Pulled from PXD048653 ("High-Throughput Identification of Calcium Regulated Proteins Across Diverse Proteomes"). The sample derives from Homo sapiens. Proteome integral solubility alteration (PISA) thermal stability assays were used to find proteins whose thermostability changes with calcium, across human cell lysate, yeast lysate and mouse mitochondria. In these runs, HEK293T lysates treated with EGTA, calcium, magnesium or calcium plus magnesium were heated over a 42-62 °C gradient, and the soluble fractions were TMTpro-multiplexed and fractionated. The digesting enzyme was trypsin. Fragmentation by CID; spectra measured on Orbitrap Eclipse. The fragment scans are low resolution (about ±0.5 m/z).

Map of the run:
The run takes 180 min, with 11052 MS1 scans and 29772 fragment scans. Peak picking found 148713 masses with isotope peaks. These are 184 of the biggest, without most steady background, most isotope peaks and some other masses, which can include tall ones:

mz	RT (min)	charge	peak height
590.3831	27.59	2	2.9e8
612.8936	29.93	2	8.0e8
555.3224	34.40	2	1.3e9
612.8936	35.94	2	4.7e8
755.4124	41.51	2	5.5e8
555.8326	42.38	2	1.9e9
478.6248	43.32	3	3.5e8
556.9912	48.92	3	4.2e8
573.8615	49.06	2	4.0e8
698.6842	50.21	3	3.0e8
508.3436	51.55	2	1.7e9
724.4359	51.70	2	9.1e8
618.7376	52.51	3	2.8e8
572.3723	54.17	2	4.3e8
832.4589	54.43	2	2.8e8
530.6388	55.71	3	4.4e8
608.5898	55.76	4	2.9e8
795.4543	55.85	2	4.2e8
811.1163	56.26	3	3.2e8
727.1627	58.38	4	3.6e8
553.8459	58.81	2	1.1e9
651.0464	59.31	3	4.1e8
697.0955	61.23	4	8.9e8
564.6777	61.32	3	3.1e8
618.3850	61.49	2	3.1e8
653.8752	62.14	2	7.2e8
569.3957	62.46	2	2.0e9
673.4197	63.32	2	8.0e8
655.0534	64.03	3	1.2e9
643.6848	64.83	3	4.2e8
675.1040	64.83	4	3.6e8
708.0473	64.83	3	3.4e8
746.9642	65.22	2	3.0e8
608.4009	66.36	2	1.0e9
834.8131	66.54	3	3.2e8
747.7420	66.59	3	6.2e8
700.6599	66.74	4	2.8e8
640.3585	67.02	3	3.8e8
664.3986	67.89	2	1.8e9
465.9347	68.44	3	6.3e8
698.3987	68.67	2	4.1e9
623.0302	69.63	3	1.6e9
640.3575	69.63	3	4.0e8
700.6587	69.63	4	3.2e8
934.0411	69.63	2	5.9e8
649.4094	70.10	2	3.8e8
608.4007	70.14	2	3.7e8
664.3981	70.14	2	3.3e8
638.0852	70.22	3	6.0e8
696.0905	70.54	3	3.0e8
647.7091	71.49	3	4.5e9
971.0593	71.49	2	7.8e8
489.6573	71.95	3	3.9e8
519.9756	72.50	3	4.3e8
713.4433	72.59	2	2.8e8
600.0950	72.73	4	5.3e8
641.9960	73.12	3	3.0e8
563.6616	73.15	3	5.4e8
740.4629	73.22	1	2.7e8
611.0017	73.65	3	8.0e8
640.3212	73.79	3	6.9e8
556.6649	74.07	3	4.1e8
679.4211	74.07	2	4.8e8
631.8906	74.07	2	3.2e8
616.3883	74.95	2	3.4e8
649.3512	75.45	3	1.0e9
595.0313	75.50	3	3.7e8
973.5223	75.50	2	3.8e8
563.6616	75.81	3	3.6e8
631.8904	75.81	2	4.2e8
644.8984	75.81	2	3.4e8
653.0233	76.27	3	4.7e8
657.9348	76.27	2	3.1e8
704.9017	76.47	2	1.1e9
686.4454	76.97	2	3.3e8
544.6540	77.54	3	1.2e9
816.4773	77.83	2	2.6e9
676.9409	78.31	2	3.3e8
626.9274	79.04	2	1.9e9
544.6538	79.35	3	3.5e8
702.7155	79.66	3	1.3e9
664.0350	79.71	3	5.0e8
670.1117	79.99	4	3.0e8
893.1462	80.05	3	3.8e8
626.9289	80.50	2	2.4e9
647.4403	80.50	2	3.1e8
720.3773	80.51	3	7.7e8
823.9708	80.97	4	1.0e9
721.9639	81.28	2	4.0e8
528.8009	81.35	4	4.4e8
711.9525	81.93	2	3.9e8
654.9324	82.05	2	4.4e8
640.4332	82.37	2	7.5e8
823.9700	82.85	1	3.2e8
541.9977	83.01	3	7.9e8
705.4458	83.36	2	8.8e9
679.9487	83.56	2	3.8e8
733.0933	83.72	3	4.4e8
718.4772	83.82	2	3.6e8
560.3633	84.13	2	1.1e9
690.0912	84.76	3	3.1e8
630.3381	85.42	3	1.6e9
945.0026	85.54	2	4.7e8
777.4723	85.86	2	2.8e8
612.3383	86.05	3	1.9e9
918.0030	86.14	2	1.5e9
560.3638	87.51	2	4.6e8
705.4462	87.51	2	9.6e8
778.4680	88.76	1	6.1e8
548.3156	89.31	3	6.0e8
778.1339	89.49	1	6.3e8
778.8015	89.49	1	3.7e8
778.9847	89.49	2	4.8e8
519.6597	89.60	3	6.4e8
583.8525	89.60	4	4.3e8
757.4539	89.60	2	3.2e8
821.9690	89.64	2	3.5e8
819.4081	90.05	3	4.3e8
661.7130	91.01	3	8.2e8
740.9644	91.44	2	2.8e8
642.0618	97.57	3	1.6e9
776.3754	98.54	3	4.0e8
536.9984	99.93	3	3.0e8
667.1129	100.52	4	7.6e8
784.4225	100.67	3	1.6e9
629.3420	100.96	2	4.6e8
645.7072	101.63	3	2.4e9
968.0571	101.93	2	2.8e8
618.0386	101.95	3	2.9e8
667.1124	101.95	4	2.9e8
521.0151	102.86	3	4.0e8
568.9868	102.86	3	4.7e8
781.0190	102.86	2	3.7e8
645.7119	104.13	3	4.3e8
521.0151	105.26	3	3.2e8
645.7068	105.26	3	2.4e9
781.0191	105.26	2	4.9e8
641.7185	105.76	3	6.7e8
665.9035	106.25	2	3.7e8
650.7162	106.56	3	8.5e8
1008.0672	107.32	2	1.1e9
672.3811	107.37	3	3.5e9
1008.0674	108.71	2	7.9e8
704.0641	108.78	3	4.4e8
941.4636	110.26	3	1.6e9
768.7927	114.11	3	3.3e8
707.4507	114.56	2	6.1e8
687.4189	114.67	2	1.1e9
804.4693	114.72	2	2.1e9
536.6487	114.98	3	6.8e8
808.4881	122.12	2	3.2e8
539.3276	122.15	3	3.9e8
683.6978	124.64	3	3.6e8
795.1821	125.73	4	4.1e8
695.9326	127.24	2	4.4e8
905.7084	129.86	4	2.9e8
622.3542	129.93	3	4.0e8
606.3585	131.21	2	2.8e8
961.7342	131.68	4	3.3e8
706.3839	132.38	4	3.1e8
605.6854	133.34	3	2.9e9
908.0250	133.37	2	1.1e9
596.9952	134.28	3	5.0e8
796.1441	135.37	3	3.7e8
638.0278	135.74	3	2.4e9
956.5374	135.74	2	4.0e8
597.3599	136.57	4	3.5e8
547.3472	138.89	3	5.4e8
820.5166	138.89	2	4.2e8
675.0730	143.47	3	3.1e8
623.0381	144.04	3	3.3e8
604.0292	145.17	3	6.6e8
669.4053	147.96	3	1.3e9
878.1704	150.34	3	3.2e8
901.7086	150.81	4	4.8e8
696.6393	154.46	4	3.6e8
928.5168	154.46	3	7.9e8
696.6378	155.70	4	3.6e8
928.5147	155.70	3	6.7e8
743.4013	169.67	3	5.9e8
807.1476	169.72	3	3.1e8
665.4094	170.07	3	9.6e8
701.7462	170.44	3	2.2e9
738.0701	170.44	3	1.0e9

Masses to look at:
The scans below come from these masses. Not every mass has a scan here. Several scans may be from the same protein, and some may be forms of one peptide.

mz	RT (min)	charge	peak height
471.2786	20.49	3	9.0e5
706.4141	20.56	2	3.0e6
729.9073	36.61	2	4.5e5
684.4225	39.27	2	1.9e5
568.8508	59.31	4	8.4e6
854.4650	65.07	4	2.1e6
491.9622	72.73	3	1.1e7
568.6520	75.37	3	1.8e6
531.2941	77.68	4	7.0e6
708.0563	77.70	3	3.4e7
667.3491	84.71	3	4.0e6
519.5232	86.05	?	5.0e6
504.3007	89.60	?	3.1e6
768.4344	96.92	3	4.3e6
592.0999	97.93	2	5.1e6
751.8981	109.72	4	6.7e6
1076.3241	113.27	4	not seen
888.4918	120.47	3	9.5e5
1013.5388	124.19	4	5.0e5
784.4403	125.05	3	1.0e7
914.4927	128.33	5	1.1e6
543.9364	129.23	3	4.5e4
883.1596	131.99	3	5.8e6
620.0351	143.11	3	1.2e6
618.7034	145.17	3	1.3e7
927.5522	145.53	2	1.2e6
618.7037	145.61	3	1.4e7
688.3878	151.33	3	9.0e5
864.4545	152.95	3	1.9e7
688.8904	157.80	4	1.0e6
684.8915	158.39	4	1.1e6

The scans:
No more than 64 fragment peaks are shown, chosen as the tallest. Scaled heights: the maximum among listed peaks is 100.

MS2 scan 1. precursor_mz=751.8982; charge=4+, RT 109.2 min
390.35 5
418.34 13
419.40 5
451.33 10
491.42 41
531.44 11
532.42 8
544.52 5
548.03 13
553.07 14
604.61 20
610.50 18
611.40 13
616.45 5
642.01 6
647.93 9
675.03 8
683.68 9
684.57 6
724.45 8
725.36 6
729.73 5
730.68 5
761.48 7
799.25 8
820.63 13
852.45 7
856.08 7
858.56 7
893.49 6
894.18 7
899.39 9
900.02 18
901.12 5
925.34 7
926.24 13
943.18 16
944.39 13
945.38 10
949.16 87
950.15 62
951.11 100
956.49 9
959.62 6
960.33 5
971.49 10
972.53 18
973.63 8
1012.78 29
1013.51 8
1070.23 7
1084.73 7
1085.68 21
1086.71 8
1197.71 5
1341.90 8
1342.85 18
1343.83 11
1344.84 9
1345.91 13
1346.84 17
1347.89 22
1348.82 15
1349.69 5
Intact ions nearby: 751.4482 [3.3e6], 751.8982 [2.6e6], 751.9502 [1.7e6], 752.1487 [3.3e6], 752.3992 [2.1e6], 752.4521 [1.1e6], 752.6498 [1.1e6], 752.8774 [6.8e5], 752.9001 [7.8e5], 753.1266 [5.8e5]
Annotated peaks:
y1 +K[+304.2071]: 451.33
y3 +IC[+57.0215]: 724.45
y6²⁺ +QTE[+21.9819]: 553.07
y7²⁺ +D: 610.50
y11²⁺: 820.63
y12²⁺ +A: 856.08
y13²⁺ +S: 899.39
y15²⁺ +LI: 1012.78
y16²⁺ +D: 1070.23
b3²⁺ +[+304.2071]-K[+304.2071]ED: 491.42
b4²⁺ +L: 548.03
b5²⁺ +I: 604.61
b6²⁺ +S: 647.93
b7²⁺ +A: 683.68
b11²⁺: 893.49
b12²⁺ +D: 951.11
b16²⁺: 1197.71
b7-H2O: 1347.89
Peptide: [+304.2071]-K[+304.2071]EDLISAFGTDDQTEIC[+57.0215]K[+304.2071] with a sodium ion in place of a proton (+21.982 Da) (unlocalised) - 90%
Protein: Ribosome maturation protein SBDS (SBDS, Q9Y3A5)

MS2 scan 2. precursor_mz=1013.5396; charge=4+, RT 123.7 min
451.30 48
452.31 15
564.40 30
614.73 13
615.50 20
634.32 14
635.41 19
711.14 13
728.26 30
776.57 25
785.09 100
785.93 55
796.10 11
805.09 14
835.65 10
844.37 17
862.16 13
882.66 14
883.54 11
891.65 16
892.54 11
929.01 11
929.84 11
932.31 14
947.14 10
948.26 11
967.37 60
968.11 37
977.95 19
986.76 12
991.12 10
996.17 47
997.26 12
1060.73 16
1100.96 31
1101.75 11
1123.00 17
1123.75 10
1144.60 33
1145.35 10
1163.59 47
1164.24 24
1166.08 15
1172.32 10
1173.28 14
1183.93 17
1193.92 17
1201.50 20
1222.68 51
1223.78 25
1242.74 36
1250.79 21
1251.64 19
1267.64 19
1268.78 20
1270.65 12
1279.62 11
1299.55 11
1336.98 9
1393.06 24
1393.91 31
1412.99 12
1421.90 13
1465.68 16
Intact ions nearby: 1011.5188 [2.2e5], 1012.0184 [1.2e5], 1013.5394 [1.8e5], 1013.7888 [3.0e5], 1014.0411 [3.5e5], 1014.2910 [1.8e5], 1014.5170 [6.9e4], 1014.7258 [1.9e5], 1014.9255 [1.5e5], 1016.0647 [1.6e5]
Annotated peaks:
y1 +K[+304.2071]: 451.30
y2 +L: 564.40
y3 +A: 635.41
y8: 1123.75
y10 +GS: 1267.64
y10²⁺: 634.32
y15²⁺: 805.09
y24²⁺: 1193.92
b11²⁺: 785.09
b13²⁺ +PG: 862.16
b18²⁺: 1100.96
b19²⁺ +S: 1144.60
b22²⁺ +GVG: 1250.79
b23²⁺ +G: 1279.62
b26²⁺ +GGL: 1393.06
y1 13C: 452.31
Peptide: [+304.2071]-IQIPNDSRPENPGPLGPISGVGGGGLGSGSDDNALK[+304.2071] - 99%
Protein: WD repeat-containing protein 81 (WDR81, Q562E7)

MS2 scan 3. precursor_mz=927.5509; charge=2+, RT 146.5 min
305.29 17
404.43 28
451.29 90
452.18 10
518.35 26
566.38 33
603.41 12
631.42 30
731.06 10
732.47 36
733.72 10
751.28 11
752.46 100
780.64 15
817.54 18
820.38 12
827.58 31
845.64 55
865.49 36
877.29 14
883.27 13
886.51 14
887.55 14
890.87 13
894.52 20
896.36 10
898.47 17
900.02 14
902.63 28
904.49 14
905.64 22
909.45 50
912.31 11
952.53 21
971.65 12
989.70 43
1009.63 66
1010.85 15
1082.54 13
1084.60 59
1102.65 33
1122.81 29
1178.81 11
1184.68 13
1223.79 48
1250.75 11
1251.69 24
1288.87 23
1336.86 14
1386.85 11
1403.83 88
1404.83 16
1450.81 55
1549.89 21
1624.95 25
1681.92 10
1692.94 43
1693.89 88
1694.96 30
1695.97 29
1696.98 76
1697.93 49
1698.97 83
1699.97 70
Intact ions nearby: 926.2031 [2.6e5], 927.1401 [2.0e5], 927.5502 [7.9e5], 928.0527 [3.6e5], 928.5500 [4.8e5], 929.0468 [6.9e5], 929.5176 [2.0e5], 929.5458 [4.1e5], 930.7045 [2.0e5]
Annotated peaks:
y1 +K[+304.2071]: 451.29
y2 +D: 566.38
y3 +W: 752.46
y4 +I: 865.49
y5 +S: 952.53
y6 +G: 1009.63
y7 +L: 1122.81
y8 +T: 1223.79
y9 +L: 1336.86
y10 +N: 1450.81
b1 +[+304.2071]-V: 404.43
b2 +N: 518.35
b3 +L: 631.42
b4 +T: 732.47
b5 +L: 845.64
b6 +G: 902.63
b7 +S: 989.70
b8 +I: 1102.65
b9 +W: 1288.87
b10 +D: 1403.83
b5-H2O: 827.58
b7-H2O: 971.65
b8-H2O: 1084.60
b10-NH3: 1386.85
a3: 603.41
a5: 817.54
y1 13C: 452.18
b10 13C: 1404.83
Peptide: [+304.2071]-VNLTLGSIWDK[+304.2071] - 99%
Protein: Isoform 2 of Neutral alpha-glucosidase AB (GANAB, Q14697-2)

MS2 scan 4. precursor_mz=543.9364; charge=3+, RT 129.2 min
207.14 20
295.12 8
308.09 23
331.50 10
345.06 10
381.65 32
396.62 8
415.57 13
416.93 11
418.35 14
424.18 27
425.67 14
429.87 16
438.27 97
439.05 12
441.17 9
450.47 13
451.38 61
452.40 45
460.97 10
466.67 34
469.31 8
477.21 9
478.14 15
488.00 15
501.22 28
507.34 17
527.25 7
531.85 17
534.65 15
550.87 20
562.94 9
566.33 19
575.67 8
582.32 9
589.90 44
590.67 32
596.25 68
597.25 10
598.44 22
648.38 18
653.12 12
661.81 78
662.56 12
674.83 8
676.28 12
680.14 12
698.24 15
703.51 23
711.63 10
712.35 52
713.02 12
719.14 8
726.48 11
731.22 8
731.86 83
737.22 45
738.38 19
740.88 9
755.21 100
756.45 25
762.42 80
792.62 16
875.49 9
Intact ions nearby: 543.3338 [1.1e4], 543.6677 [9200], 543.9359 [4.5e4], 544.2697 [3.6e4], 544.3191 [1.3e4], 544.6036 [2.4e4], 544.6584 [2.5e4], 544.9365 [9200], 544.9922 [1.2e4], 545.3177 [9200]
Annotated peaks:
y2 +GM: 207.14
y3 +T: 308.09
y6 +C[+57.0215]VM: 698.24
y7 +G: 755.21
b1 +[+304.2071]-I: 418.35
b3 +TE: 648.38
b4 +N: 762.42
b5 +I: 875.49
b6²⁺ +G: 466.67
b8²⁺ +C[+57.0215]V: 596.25
b9²⁺ +M: 661.81
b10²⁺ +T: 712.35
b11²⁺ +G: 740.88
b10-H2O²⁺: 703.51
b11-H2O²⁺: 731.86
Peptide: [+304.2071]-ITENIGC[+57.0215]VMTGM - 99%
Protein: Proteasome subunit alpha type-6 (PSMA6, P60900)

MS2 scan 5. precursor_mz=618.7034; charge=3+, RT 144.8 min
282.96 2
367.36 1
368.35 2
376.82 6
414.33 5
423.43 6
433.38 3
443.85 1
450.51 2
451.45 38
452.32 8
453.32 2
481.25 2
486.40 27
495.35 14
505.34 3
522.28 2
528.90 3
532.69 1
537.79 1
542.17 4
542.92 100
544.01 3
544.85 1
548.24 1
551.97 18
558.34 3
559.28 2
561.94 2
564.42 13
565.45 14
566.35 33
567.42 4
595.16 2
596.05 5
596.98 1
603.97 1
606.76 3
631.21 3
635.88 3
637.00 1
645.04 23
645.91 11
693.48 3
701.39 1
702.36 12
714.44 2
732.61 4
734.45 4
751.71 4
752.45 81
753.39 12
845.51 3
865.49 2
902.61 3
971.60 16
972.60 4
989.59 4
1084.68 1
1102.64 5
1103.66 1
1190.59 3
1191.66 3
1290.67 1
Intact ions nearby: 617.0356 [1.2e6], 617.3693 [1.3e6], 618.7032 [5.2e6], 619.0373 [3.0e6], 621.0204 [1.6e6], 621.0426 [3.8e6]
Same neutral mass as scan 3, at another charge, but 2 min earlier. Recurring here: scan 3's b4, b5, b6, b7, b8, y1, y2 and y3.
Annotated peaks:
y1 +K[+304.2071]: 451.45
y2 +D: 566.35
y3 +W: 752.45
y3²⁺: 376.82
y6²⁺ +GSI: 505.34
y7²⁺ +L: 561.94
b4: 732.61
b5 +L: 845.51
b5²⁺: 423.43
b6 +G: 902.61
b7 +S: 989.59
b7²⁺: 495.35
b8 +I: 1102.64
b8²⁺: 551.97
b9²⁺ +W: 645.04
b10²⁺ +D: 702.36
y3-H2O: 734.45
b5-H2O²⁺: 414.33
b7-H2O: 971.60
b7-H2O²⁺: 486.40
b8-H2O²⁺: 542.92
b9-H2O²⁺: 635.88
b10-H2O²⁺: 693.48
y1 13C: 452.32
y2 13C: 567.42
y3 13C: 753.39
b8 13C: 1103.66
Peptide: [+304.2071]-VNLTLGSIWDK[+304.2071] - 99%
Protein: Isoform 2 of Neutral alpha-glucosidase AB (GANAB, Q14697-2)

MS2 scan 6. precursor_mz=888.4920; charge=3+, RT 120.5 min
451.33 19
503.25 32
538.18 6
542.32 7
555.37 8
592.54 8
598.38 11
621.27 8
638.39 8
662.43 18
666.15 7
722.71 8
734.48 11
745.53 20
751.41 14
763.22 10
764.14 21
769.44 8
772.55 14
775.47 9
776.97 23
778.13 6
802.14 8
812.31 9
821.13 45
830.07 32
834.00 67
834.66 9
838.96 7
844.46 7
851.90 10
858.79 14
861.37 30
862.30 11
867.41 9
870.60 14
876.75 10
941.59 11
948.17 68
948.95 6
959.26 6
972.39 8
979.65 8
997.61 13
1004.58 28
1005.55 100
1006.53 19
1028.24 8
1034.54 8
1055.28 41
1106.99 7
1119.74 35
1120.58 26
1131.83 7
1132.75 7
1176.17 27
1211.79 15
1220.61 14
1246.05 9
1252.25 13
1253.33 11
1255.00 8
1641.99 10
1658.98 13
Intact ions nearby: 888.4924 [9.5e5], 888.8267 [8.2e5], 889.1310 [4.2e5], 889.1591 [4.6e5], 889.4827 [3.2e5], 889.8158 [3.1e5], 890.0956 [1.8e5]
Annotated peaks:
y1 +K[+304.2071]: 451.33
y2 +M[+15.9949]: 598.38
y3 +F: 745.53
y5 +PY: 1005.55
y5²⁺: 503.25
y6 +D: 1120.58
y7²⁺ +K[+304.2071]: 776.97
y8²⁺ +N: 834.00
y10²⁺ +DI: 948.17
y11²⁺ +I: 1004.58
y12²⁺ +T: 1055.28
y13²⁺ +E: 1119.74
y14²⁺ +L: 1176.17
y15²⁺ +A: 1211.79
b5: 555.37
b7 +TI: 769.44
b9 +DI: 997.61
b11²⁺ +NK[+304.2071]: 772.55
b12 +D: 1658.98
b12²⁺: 830.07
b16²⁺: 1106.99
b6-H2O: 638.39
b7-H2O: 751.41
b9-H2O: 979.65
b12-H2O²⁺: 821.13
y5 13C: 1006.53
Peptide: QLALETIDINK[+304.2071]DPYFM[+15.9949]K[+304.2071] - 99%
Protein: Splicing factor 3A subunit 2 (SF3A2, Q15428)

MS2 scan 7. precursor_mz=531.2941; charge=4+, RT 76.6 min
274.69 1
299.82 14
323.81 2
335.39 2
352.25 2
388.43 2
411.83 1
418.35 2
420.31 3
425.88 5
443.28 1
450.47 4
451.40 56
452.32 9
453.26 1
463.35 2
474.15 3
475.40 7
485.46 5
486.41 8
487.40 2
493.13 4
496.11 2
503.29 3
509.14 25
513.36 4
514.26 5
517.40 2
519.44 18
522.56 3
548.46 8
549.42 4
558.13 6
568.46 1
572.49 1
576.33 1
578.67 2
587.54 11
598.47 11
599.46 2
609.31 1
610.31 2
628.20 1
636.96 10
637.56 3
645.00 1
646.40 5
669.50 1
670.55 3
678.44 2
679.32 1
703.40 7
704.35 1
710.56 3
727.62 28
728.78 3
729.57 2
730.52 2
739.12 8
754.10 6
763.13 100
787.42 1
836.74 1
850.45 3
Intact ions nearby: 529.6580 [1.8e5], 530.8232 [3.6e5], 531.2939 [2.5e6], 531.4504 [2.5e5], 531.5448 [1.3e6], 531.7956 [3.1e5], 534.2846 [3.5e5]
Annotated peaks:
y1 +K[+304.2071]: 451.40
y2 +F: 598.47
y2²⁺: 299.82
y8²⁺: 587.54
y9²⁺ +V: 636.96
y10²⁺ +F: 710.56
y11²⁺ +G: 739.12
b1 +[+304.2071]-D: 420.31
b3 +PE: 646.40
b4 +G: 703.40
b5 +F: 850.45
b10²⁺: 670.55
b11²⁺ +N: 727.62
b12²⁺ +A: 763.13
y1 13C: 452.32
y2 13C: 599.46
b4 13C: 704.35
Peptide: [+304.2071]-DPEGFVGHPVNAFK[+304.2071] - 99%
Protein: Prolyl 4-hydroxylase subunit alpha-1 (P4HA1, P13674)

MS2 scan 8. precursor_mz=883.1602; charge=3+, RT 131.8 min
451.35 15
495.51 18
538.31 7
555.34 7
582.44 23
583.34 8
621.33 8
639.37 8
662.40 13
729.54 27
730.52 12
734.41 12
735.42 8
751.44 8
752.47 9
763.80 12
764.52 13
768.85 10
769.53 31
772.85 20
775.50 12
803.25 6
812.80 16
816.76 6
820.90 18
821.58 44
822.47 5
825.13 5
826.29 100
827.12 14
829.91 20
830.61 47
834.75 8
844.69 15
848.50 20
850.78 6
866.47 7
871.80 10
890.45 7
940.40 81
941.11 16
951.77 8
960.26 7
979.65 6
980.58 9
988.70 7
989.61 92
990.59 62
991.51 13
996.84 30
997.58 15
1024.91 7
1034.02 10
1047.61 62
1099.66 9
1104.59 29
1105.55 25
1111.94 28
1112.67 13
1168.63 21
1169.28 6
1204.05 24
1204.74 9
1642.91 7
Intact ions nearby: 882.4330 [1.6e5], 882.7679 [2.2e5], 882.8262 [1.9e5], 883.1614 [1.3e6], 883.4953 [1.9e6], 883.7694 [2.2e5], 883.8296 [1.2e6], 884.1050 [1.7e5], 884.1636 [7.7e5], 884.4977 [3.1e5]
Against scan 6, the neutral mass is about 16.00 Da lighter. Shared peaks include that scan's b5, b7, b9, b11²⁺, b12²⁺ and y1. Moved by the same mass, divided by the ion's charge: scan 6's y2 to 582.44, y3 to 729.54, y5 to 989.61, y5²⁺ to 495.51, y6 to 1104.59.
Annotated peaks:
y1 +K[+304.2071]: 451.35
y2 +M: 582.44
y3 +F: 729.54
y5 +PY: 989.61
y5²⁺: 495.51
y6 +D: 1104.59
y8²⁺ +NK[+304.2071]: 826.29
y10²⁺ +DI: 940.40
y11²⁺ +I: 996.84
y13²⁺ +ET: 1111.94
y14²⁺ +L: 1168.63
y15²⁺ +A: 1204.05
b5: 555.34
b7 +TI: 769.53
b9 +DI: 997.58
b11²⁺ +NK[+304.2071]: 772.85
b12²⁺ +D: 829.91
b14²⁺ +PY: 960.26
b15²⁺ +F: 1034.02
b5-NH3: 538.31
b6-NH3: 639.37
b7-H2O: 751.44
b7-NH3: 752.47
b8-H2O: 866.47
b9-H2O: 979.65
b9-NH3: 980.58
y2 13C: 583.34
y3 13C: 730.52
y5 13C: 990.59
y6 13C: 1105.55
Peptide: QLALETIDINK[+304.2071]DPYFMK[+304.2071] - 99%
Protein: Splicing factor 3A subunit 2 (SF3A2, Q15428)

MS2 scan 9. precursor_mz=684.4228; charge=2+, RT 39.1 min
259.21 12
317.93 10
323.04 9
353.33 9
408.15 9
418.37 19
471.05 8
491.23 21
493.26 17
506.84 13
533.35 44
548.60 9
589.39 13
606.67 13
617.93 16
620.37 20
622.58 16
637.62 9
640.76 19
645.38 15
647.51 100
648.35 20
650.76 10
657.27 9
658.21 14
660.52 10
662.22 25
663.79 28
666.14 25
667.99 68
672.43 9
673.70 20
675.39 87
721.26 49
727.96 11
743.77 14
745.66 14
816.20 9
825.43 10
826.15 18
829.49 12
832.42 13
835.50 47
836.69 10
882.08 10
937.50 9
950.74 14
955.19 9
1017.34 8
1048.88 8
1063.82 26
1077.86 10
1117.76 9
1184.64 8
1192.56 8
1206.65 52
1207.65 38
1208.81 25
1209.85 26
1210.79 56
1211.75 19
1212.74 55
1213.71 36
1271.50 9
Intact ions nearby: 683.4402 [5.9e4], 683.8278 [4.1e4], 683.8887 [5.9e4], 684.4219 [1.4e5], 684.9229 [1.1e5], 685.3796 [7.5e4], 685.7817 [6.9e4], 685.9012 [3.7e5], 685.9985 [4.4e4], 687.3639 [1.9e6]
Annotated peaks: none made
Peptide: no reliable match

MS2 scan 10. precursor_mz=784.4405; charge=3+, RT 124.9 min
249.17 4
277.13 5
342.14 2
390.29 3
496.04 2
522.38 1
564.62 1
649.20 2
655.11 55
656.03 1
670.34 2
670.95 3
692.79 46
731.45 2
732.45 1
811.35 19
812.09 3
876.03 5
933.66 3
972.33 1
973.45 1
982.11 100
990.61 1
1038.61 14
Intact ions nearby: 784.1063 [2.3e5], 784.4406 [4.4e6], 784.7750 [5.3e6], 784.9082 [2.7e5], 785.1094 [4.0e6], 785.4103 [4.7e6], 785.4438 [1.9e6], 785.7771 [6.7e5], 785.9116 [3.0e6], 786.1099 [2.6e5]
Annotated peaks:
y2 +AK[+304.2071]: 522.38
y6: 990.61
y12²⁺: 811.35
y15³⁺ +PDE: 655.11
y16³⁺ +L: 692.79
b2 +YI: 277.13
b3 +L: 390.29
b6 +PDE: 731.45
a2: 249.17
b6 13C: 732.45
Peptide: YILPDEPAIIVHPNWAAK[+304.2071] - 90%
Protein: Cell division cycle and apoptosis regulator protein 1 (CCAR1, Q8IX12)

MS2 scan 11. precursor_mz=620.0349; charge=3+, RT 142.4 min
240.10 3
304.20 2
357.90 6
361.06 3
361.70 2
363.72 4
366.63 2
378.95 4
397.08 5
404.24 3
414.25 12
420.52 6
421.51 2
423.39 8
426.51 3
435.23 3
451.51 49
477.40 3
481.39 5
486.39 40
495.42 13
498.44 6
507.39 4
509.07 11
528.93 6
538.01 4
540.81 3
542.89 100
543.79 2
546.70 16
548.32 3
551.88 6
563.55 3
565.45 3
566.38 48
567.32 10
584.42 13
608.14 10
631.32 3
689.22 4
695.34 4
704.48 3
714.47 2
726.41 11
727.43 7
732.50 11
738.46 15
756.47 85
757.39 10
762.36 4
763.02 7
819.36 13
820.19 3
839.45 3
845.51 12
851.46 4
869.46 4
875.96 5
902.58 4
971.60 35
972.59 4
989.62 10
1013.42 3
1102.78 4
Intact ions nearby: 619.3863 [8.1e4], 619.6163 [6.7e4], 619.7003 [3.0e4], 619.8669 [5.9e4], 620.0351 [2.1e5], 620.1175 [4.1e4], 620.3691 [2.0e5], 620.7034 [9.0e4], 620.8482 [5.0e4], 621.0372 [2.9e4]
Relative to scan 5, this peptide measures about 3.99 Da heavier. Recurring here: scan 5's b5, b5²⁺, b6, b7, b7²⁺, b8, b8²⁺ and y2. Shifted by that mass, divided by the ion's charge: that scan's y3 to 756.47, y6²⁺ to 507.39.
Annotated peaks:
y2 +DK[+304.2071]: 566.38
y3 +W[+3.9949]: 756.47
y4 +I: 869.46
y6²⁺ +GS: 507.39
b1 +[+304.2071]-V: 404.24
b4 +NLT: 732.50
b5 +L: 845.51
b5²⁺: 423.39
b6 +G: 902.58
b7 +S: 989.62
b7²⁺: 495.42
b8 +I: 1102.78
b8²⁺: 551.88
y2-H2O: 548.32
y3-H2O: 738.46
b4-H2O: 714.47
b5-H2O²⁺: 414.25
b7-H2O: 971.60
b7-H2O²⁺: 486.39
b8-H2O²⁺: 542.89
y1 or b6²⁺: 451.51
y2 13C: 567.32
y3 13C: 757.39
Peptide: [+304.2071]-VNLTLGSIW[+3.9949]DK[+304.2071] - 90%
Protein: Isoform 2 of Neutral alpha-glucosidase AB (GANAB, Q14697-2)

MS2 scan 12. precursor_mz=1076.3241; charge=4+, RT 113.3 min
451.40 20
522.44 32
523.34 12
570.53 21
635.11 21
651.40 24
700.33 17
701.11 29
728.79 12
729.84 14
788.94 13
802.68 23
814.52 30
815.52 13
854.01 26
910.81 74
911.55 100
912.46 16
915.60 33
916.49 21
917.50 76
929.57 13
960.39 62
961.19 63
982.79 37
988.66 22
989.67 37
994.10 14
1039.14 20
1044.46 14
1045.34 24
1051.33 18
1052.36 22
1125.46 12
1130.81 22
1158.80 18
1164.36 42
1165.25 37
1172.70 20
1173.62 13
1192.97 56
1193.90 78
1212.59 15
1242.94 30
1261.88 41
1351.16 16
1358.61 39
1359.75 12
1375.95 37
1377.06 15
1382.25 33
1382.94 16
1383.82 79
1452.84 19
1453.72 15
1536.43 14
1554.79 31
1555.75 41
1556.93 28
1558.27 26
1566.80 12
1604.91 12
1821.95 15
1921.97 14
Annotated peaks:
y1 +K[+304.2071]: 451.40
y2 +A: 522.44
y3 +E: 651.40
y4 +Y: 814.52
y5 +T: 915.60
y7 +QE: 1172.70
y9 +SV: 1358.61
y11 +PV: 1554.79
y12²⁺ +K[+304.2071]: 994.10
y13²⁺ +N: 1051.33
y15²⁺ +PE: 1164.36
y16²⁺ +G: 1192.97
b4²⁺: 570.53
b5²⁺ +E: 635.11
b6²⁺ +M: 700.33
b8²⁺ +GF: 802.68
b10²⁺ +TD: 910.81
b11²⁺ +V: 960.39
b12²⁺ +G: 988.66
b15²⁺ +PEN: 1158.80
y6 or b20³⁺: 1044.46
y2 13C: 523.34
y4 13C: 815.52
y5 13C: 916.49
y7 13C: 1173.62
y9 13C: 1359.75
Peptide: [+304.2071]-C[+57.0215]K[+304.2071]LEEMGFTDVGPENK[+304.2071]PVSVQETYEAK[+304.2071] - 99%
Protein: Septin-10 (SEPTIN10, Q9P0V9)

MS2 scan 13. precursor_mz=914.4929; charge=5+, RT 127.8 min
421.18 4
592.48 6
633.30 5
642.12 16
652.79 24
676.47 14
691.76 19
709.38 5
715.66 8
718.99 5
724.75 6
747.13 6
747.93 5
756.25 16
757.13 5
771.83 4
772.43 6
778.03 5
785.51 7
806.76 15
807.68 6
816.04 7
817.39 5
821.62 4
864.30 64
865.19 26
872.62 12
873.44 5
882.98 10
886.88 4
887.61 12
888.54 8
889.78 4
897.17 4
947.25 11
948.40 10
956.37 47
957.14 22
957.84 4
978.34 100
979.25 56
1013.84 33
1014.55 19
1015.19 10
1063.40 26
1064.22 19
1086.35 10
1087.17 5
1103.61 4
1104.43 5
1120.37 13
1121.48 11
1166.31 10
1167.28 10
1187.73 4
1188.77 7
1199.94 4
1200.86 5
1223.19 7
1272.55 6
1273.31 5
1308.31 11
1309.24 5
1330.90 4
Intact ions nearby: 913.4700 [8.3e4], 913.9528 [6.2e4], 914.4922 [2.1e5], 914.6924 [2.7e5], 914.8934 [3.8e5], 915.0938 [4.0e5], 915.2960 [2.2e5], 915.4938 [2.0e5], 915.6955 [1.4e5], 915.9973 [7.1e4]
Annotated peaks:
y11²⁺: 821.62
y14²⁺ +PDT: 978.34
y15²⁺ +A: 1013.84
b5²⁺: 592.48
b6²⁺ +V: 642.12
b7²⁺ +V: 691.76
b8²⁺ +E: 756.25
b9²⁺ +T: 806.76
b10²⁺ +D: 864.30
b12²⁺ +PS: 956.37
b14²⁺ +PY: 1086.35
b15²⁺ +C[+57.0215]: 1166.31
y16²⁺ or y25³⁺: 1063.40
Peptide: [+304.2071]-AVEFK[+304.2071]VVETDPSPYC[+57.0215]IVAPDTVIHC[+57.0215]EGEPIK[+304.2071]R - 99%
Protein: Transitional endoplasmic reticulum ATPase (VCP, P55072)

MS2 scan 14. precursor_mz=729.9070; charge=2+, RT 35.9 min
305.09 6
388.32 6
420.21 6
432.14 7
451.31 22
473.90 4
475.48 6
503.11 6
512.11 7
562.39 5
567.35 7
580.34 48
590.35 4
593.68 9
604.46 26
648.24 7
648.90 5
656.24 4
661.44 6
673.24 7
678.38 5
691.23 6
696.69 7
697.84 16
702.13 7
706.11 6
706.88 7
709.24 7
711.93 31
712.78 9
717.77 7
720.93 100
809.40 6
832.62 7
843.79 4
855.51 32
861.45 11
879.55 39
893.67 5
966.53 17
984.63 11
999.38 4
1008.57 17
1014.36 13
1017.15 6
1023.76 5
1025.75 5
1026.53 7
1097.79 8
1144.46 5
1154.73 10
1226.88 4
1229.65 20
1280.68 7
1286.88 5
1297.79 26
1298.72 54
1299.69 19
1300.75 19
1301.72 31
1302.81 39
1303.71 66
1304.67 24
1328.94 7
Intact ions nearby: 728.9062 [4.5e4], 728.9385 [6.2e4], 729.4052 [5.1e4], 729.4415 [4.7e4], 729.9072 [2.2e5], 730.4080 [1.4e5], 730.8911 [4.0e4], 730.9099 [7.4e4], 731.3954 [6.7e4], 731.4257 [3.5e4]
Annotated peaks:
y1 +K[+304.2071]: 451.31
y2 +E: 580.34
y4 +GW[+31.9898]: 855.51
y5 +E: 984.63
y6 +L: 1097.79
b2 +[+304.2071]-GL: 475.48
b3 +E: 604.46
b4 +G: 661.44
b5 +W[+31.9898]: 879.55
b6 +E: 1008.57
y2-H2O: 562.39
y5-H2O: 966.53
b5-H2O: 861.45
p-H2O²⁺: 720.93
Peptide: [+304.2071]-GLEGW[+31.9898]EK[+304.2071] - 90%
Protein: Adenylosuccinate synthetase isozyme 2 (ADSS2, P30520)

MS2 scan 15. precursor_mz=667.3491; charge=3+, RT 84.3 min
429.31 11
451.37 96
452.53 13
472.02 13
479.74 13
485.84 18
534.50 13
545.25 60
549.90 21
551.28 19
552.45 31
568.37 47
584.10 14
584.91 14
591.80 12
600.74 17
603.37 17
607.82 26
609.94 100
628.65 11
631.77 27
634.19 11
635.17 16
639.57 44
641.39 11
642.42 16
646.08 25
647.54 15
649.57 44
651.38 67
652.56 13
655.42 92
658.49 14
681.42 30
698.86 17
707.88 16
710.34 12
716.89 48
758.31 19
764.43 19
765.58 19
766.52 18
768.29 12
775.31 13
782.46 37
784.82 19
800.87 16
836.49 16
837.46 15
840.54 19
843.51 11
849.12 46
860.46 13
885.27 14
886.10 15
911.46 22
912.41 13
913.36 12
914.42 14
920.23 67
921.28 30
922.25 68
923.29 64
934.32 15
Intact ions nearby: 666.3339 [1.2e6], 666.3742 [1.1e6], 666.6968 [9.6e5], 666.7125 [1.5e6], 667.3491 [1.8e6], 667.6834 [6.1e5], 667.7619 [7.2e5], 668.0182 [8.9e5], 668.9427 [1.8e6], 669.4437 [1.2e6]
Annotated peaks:
y1 +K[+304.2071]: 451.37
y2 +T: 552.45
y3 +S: 639.57
y5 +GM[+15.9949]: 843.51
y7²⁺ +MD: 545.25
y8²⁺ +E: 609.94
y10²⁺ +LT: 716.89
b5: 568.37
b7 +LT: 782.46
b8 +E: 911.46
b11²⁺ +MDG: 607.82
b6 or b12²⁺: 681.42
y1 13C: 452.53
b8 13C: 912.41
Peptide: VINQILTEMDGM[+15.9949]STK[+304.2071] - 90%; VINQILTEM[+15.9949]DGMSTK[+304.2071] - 5%
The doubt is over which residue is modified.
Protein: Transitional endoplasmic reticulum ATPase (VCP, P55072)

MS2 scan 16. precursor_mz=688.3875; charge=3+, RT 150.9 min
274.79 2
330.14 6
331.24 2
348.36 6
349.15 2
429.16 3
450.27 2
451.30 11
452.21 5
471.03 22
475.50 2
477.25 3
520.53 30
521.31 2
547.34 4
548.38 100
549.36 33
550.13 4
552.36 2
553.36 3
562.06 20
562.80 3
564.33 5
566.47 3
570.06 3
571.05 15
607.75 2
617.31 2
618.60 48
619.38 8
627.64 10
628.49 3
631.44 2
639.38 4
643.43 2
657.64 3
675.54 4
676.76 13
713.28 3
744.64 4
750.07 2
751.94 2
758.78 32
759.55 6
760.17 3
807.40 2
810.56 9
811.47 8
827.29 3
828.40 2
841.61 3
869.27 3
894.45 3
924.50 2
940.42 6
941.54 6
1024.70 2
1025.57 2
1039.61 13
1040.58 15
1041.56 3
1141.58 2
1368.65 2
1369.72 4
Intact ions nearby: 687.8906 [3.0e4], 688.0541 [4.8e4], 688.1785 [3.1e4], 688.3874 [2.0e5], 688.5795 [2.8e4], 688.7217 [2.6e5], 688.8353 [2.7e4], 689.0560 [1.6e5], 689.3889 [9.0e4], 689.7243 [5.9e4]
Annotated peaks:
y1 +K[+304.2071]: 451.30
y2 +P: 548.38
y2²⁺: 274.79
y4 +DF: 810.56
y6 +TL: 1024.70
b4: 713.28
b5 +N: 827.29
b6 +L: 940.42
b6²⁺: 471.03
b7 +V: 1039.61
b7²⁺: 520.53
b8²⁺ +T: 571.05
b9²⁺ +L: 627.64
b10 +D: 1368.65
b11²⁺ +F: 758.78
y7-H2O²⁺: 553.36
b8-H2O²⁺ or y7²⁺: 562.06
b9-H2O²⁺ or y8²⁺: 618.60
y2 13C: 549.36
b5 13C: 828.40
Peptide: [+304.2071]-M[+15.9949]GFGNLVTLDFPK[+304.2071] - 99%
Protein: Serine/threonine-protein kinase TAO3 (TAOK3, Q9H2K8)

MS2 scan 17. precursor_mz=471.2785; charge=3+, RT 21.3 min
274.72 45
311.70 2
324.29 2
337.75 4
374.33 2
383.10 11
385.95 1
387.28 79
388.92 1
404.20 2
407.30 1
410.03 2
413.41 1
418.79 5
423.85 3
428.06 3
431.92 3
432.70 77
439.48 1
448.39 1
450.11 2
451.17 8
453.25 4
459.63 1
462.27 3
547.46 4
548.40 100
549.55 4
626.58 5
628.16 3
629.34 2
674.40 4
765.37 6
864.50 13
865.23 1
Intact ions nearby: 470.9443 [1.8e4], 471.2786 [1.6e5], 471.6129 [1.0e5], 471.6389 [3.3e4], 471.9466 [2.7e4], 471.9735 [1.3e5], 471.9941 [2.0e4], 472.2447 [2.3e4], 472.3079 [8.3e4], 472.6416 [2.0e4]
Annotated peaks:
y1 +K[+304.2071]: 451.17
y2 +P: 548.40
y2²⁺: 274.72
y3²⁺ +V: 324.29
y4²⁺ +C[+57.0215]: 404.20
b4: 765.37
b4²⁺: 383.10
b5 +V: 864.50
b5²⁺: 432.70
b5-H2O²⁺: 423.85
y2 13C: 549.55
Peptide: [+304.2071]-ATQC[+57.0215]VPK[+304.2071] - 99%
Protein: GrpE protein homolog 1, mitochondrial (GRPEL1, Q9HAV7)

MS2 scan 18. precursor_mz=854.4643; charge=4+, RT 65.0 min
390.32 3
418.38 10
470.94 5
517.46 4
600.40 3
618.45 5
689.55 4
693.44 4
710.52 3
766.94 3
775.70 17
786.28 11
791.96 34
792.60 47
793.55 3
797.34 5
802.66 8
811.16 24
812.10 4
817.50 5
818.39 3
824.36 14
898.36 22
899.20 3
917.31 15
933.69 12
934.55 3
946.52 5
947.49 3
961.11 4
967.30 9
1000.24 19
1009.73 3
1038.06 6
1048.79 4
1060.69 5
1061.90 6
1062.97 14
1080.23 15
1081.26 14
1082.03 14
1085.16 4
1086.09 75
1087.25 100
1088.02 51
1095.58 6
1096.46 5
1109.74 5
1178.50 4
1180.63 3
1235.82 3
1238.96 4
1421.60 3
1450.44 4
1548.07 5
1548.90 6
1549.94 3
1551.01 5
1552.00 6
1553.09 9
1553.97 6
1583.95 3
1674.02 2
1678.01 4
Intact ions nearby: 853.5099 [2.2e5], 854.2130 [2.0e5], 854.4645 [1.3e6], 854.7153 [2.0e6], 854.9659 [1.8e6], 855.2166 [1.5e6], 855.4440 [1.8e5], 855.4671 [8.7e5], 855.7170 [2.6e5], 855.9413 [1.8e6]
Annotated peaks:
y6: 710.52
y8²⁺ +VM: 470.94
y15²⁺: 791.96
y17²⁺ +PD: 898.36
y18²⁺ +A: 933.69
y25³⁺: 967.30
y26³⁺ +V: 1000.24
b1 +[+304.2071]-I: 418.38
b2 +V: 517.46
b3 +T: 618.45
b4 +A: 689.55
b5 +Q: 817.50
b6 +E: 946.52
b7 +N: 1060.69
b9²⁺ +GK[+304.2071]: 775.70
b10²⁺ +A: 811.16
b12²⁺ +PD: 917.31
b14²⁺ +GQ: 1009.73
y6-NH3: 693.44
y7-NH3: 824.36
y11-NH3: 1180.63
b3-H2O: 600.40
a1: 390.32
b6 13C: 947.49
Peptide: [+304.2071]-IVTAQENGK[+304.2071]APDGQTVAGEVMGPQRPR - 99%
Protein: WD repeat-containing protein 44 (WDR44, Q5JSH3)

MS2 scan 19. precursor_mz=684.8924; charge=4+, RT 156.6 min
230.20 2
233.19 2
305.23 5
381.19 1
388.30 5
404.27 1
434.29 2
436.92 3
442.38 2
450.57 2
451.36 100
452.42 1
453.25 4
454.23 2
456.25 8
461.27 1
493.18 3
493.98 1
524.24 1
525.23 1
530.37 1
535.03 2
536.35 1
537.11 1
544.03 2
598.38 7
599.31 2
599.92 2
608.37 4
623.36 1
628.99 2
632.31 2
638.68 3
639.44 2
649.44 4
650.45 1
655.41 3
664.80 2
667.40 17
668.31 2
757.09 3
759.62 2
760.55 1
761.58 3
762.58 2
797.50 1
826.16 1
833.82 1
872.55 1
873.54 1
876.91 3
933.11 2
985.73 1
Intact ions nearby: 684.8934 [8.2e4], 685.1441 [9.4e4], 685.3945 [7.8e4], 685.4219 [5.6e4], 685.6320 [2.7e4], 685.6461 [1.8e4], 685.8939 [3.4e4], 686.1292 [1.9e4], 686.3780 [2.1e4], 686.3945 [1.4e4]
Annotated peaks:
y1 +K[+304.2071]: 451.36
y6²⁺: 638.68
y8²⁺ +MD: 761.58
y11²⁺ +LTE: 933.11
b8²⁺: 608.37
y1 13C: 452.42
Peptide: [+304.2071]-VINQILTEMDGM[+15.9949]STK[+304.2071]K[+304.2071] - 70%; [+304.2071]-VINQILTEM[+15.9949]DGMSTK[+304.2071]K[+304.2071] - 30%
The doubt is over which residue is modified.
Protein: Transitional endoplasmic reticulum ATPase (VCP, P55072)

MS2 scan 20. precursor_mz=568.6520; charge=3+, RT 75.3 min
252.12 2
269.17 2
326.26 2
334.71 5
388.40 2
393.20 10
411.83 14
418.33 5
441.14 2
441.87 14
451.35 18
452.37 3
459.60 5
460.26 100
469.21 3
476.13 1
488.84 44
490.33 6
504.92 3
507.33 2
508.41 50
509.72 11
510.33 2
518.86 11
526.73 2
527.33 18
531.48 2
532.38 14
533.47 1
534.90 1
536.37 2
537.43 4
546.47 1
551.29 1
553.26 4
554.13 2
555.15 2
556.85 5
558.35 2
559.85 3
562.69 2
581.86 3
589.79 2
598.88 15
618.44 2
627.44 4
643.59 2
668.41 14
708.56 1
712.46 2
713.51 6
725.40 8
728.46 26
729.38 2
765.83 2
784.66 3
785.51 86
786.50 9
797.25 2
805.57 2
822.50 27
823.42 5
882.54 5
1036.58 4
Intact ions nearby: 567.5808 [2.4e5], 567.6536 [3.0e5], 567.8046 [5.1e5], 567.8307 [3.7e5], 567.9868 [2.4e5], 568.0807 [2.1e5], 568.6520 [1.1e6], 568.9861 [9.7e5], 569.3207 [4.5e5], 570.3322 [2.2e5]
Annotated peaks:
y1 +K[+304.2071]: 451.35
y2 +G: 508.41
y3 +C[+57.0215]: 668.41
y3²⁺: 334.71
y4 +G: 725.40
y5 +P: 822.50
y5²⁺: 411.83
y6²⁺ +P: 460.26
y7²⁺ +G: 488.84
b1 +[+304.2071]-L: 418.33
b3 +FY: 728.46
b4 +G: 785.51
b4²⁺: 393.20
b5 +P: 882.54
b5²⁺: 441.87
b7 +PG: 1036.58
b7²⁺: 518.86
b8²⁺ +C[+57.0215]: 598.88
b9²⁺ +G: 627.44
b7-H2O²⁺: 509.72
b8-H2O²⁺: 589.79
a2: 537.43
y1 13C: 452.37
b3 13C: 729.38
b4 13C: 786.50
y5 13C: 823.42
Peptide: [+304.2071]-LFYGPPGC[+57.0215]GK[+304.2071] - 99%
Protein: Transitional endoplasmic reticulum ATPase (VCP, P55072)

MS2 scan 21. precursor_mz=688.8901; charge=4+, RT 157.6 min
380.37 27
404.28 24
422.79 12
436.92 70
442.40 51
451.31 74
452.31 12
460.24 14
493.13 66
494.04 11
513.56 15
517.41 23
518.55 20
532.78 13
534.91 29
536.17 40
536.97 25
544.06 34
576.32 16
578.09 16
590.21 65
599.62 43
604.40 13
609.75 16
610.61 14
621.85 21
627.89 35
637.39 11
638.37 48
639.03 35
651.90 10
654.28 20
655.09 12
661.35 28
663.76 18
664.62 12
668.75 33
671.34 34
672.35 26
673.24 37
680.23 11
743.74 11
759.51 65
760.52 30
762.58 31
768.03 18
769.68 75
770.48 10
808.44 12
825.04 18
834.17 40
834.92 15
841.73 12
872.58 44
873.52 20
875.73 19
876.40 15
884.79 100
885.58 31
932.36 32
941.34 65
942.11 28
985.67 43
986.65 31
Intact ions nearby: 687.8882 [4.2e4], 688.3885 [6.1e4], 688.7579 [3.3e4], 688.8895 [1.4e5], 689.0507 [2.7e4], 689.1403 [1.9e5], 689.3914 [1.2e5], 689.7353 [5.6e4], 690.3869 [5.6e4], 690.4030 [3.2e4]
Annotated peaks:
y1 +K[+304.2071]: 451.31
y8²⁺: 769.68
y8³⁺: 513.56
y9²⁺ +E: 834.17
y10³⁺ +T: 590.21
y11²⁺ +L: 941.34
y11³⁺: 627.89
b1 +[+304.2071]-V: 404.28
b2 +I: 517.41
b4 +NQ: 759.51
b5 +I: 872.58
b6 +L: 985.67
b11²⁺: 768.03
b12²⁺ +M[+15.9949]: 841.73
y10²⁺ or b13²⁺: 884.79
y1 13C: 452.31
b4 13C: 760.52
b5 13C: 873.52
b6 13C: 986.65
Peptide: [+304.2071]-VINQILTEM[+15.9949]DGM[+15.9949]STK[+304.2071]K[+304.2071] - 99%
Protein: Transitional endoplasmic reticulum ATPase (VCP, P55072)

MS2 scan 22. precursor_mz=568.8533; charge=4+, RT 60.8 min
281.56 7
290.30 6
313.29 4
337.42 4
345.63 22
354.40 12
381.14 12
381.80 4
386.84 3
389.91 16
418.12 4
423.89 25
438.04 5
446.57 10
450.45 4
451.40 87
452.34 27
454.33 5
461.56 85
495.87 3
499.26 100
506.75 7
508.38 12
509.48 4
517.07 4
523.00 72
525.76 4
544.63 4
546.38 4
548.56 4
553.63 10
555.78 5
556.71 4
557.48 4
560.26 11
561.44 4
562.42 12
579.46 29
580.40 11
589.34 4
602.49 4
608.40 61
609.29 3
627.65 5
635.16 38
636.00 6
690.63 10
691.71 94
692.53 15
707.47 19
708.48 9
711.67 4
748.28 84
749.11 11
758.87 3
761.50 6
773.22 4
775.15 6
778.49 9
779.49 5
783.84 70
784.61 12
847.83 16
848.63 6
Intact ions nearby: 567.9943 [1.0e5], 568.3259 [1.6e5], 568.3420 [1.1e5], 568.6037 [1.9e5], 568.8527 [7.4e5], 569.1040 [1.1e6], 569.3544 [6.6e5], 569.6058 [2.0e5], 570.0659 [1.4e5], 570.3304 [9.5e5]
Annotated peaks:
y1 +K[+304.2071]: 451.40
y2 +Q: 579.46
y3 +Q: 707.47
y3²⁺: 354.40
y4 +A: 778.49
y4²⁺: 389.91
y5²⁺ +L: 446.57
b5²⁺: 635.16
b6²⁺ +I: 691.71
b7²⁺ +L: 748.28
b8²⁺ +A: 783.84
b9²⁺ +Q: 847.83
y2-NH3: 562.42
y1 13C: 452.34
y2 13C: 580.40
y3 13C: 708.48
y4 13C: 779.49
Peptide: [+304.2071]-K[+304.2071]FQQQILAQQK[+304.2071] - 99%
Protein: Serine/threonine-protein kinase TAO3 (TAOK3, Q9H2K8)

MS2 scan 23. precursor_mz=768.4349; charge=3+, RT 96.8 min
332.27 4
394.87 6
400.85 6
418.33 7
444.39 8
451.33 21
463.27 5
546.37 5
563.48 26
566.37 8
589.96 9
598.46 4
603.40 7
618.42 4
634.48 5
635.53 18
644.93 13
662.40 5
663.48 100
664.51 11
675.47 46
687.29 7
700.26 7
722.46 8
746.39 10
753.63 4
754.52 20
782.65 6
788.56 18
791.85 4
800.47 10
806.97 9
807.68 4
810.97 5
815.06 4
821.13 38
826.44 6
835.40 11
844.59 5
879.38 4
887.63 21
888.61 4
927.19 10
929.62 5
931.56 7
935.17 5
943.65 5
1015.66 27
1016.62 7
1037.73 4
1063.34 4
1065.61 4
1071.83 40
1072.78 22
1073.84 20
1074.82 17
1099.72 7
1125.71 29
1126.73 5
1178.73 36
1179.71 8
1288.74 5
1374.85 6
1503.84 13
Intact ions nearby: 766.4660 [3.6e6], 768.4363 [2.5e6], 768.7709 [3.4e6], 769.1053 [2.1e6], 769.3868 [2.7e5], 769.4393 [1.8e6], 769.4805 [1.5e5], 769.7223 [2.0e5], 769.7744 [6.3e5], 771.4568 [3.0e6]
Annotated peaks:
y1 +K[+304.2071]: 451.33
y2 +D: 566.37
y3 +P: 663.48
y3²⁺: 332.27
y4 +H: 800.47
y4²⁺: 400.85
y5 +E: 929.62
y7 +PV: 1125.71
y7²⁺: 563.48
y8 +Y: 1288.74
y8²⁺: 644.93
y11²⁺ +LVQ: 815.06
y13²⁺ +QE: 943.65
b1 +[+304.2071]-L: 418.33
b2 +Q: 546.37
b3 +E: 675.47
b4 +L: 788.56
b5 +V: 887.63
b5²⁺: 444.39
b6 +Q: 1015.66
b7 +Y: 1178.73
b7²⁺: 589.96
b9 +PV: 1374.85
b10 +E: 1503.84
b11²⁺ +H: 821.13
b13²⁺ +PD: 927.19
y3 13C: 664.51
b5 13C: 888.61
b6 13C: 1016.62
y7 13C: 1126.73
b7 13C: 1179.71
Peptide: [+304.2071]-LQELVQYPVEHPDK[+304.2071] - 99%
Protein: Transitional endoplasmic reticulum ATPase (VCP, P55072)

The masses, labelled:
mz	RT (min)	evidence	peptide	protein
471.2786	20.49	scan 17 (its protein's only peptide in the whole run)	[+304.2071]-ATQC[+57.0215]VPK[+304.2071]	GRPEL1 (rests on one peptide)
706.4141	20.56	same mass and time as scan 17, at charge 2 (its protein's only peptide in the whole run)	[+304.2071]-ATQC[+57.0215]VPK[+304.2071]	GRPEL1 (rests on one peptide)
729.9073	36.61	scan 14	[+304.2071]-GLEGW[+31.9898]EK[+304.2071]	ADSS2
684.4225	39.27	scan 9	unknown	-
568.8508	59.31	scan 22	[+304.2071]-K[+304.2071]FQQQILAQQK[+304.2071]	TAOK3
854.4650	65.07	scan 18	[+304.2071]-IVTAQENGK[+304.2071]APDGQTVAGEVMGPQRPR	WDR44
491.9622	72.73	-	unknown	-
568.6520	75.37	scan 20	[+304.2071]-LFYGPPGC[+57.0215]GK[+304.2071]	VCP
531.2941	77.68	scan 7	[+304.2071]-DPEGFVGHPVNAFK[+304.2071]	P4HA1
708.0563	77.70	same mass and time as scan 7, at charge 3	[+304.2071]-DPEGFVGHPVNAFK[+304.2071]	P4HA1
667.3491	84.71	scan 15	VINQILTEMDGM[+15.9949]STK[+304.2071] (site uncertain)	VCP
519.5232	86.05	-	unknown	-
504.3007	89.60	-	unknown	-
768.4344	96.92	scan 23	[+304.2071]-LQELVQYPVEHPDK[+304.2071]	VCP
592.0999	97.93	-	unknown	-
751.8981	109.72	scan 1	[+304.2071]-K[+304.2071]EDLISAFGTDDQTEIC[+57.0215]K[+304.2071] + a sodium ion in place of a proton (+21.982 Da) (site open)	SBDS
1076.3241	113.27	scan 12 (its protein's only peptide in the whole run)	[+304.2071]-C[+57.0215]K[+304.2071]LEEMGFTDVGPENK[+304.2071]PVSVQETYEAK[+304.2071]	SEPTIN10 (rests on one peptide)
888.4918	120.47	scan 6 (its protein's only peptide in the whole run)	QLALETIDINK[+304.2071]DPYFM[+15.9949]K[+304.2071]	SF3A2 (rests on one peptide)
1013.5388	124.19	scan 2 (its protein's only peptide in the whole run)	[+304.2071]-IQIPNDSRPENPGPLGPISGVGGGGLGSGSDDNALK[+304.2071]	WDR81 (rests on one peptide)
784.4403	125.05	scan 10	YILPDEPAIIVHPNWAAK[+304.2071]	CCAR1
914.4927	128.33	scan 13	[+304.2071]-AVEFK[+304.2071]VVETDPSPYC[+57.0215]IVAPDTVIHC[+57.0215]EGEPIK[+304.2071]R	VCP
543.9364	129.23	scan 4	[+304.2071]-ITENIGC[+57.0215]VMTGM	PSMA6
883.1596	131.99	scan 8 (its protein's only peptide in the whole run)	QLALETIDINK[+304.2071]DPYFMK[+304.2071]	SF3A2 (rests on one peptide)
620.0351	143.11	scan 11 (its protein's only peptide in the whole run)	[+304.2071]-VNLTLGSIW[+3.9949]DK[+304.2071]	GANAB (rests on one peptide)
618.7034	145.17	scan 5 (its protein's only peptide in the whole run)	[+304.2071]-VNLTLGSIWDK[+304.2071]	GANAB (rests on one peptide)
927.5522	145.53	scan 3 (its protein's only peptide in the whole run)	[+304.2071]-VNLTLGSIWDK[+304.2071]	GANAB (rests on one peptide)
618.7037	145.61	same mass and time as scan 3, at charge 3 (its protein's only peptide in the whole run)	[+304.2071]-VNLTLGSIWDK[+304.2071]	GANAB (rests on one peptide)
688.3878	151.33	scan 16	[+304.2071]-M[+15.9949]GFGNLVTLDFPK[+304.2071]	TAOK3
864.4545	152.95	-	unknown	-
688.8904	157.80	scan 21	[+304.2071]-VINQILTEM[+15.9949]DGM[+15.9949]STK[+304.2071]K[+304.2071]	VCP
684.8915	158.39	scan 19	[+304.2071]-VINQILTEMDGM[+15.9949]STK[+304.2071]K[+304.2071] (site uncertain)	VCP

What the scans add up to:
- Scans 13, 15, 19, 20, 21 and 23: 5 peptides of Transitional endoplasmic reticulum ATPase (VCP, P55072). These scans cover residues 160-191, 489-502, 515-524 and 600-615 of its 806 residues.
- Scans 16 and 22: 2 peptides of Serine/threonine-protein kinase TAO3 (TAOK3, Q9H2K8). These scans cover residues 532-542 and 882-894 of its 898 residues.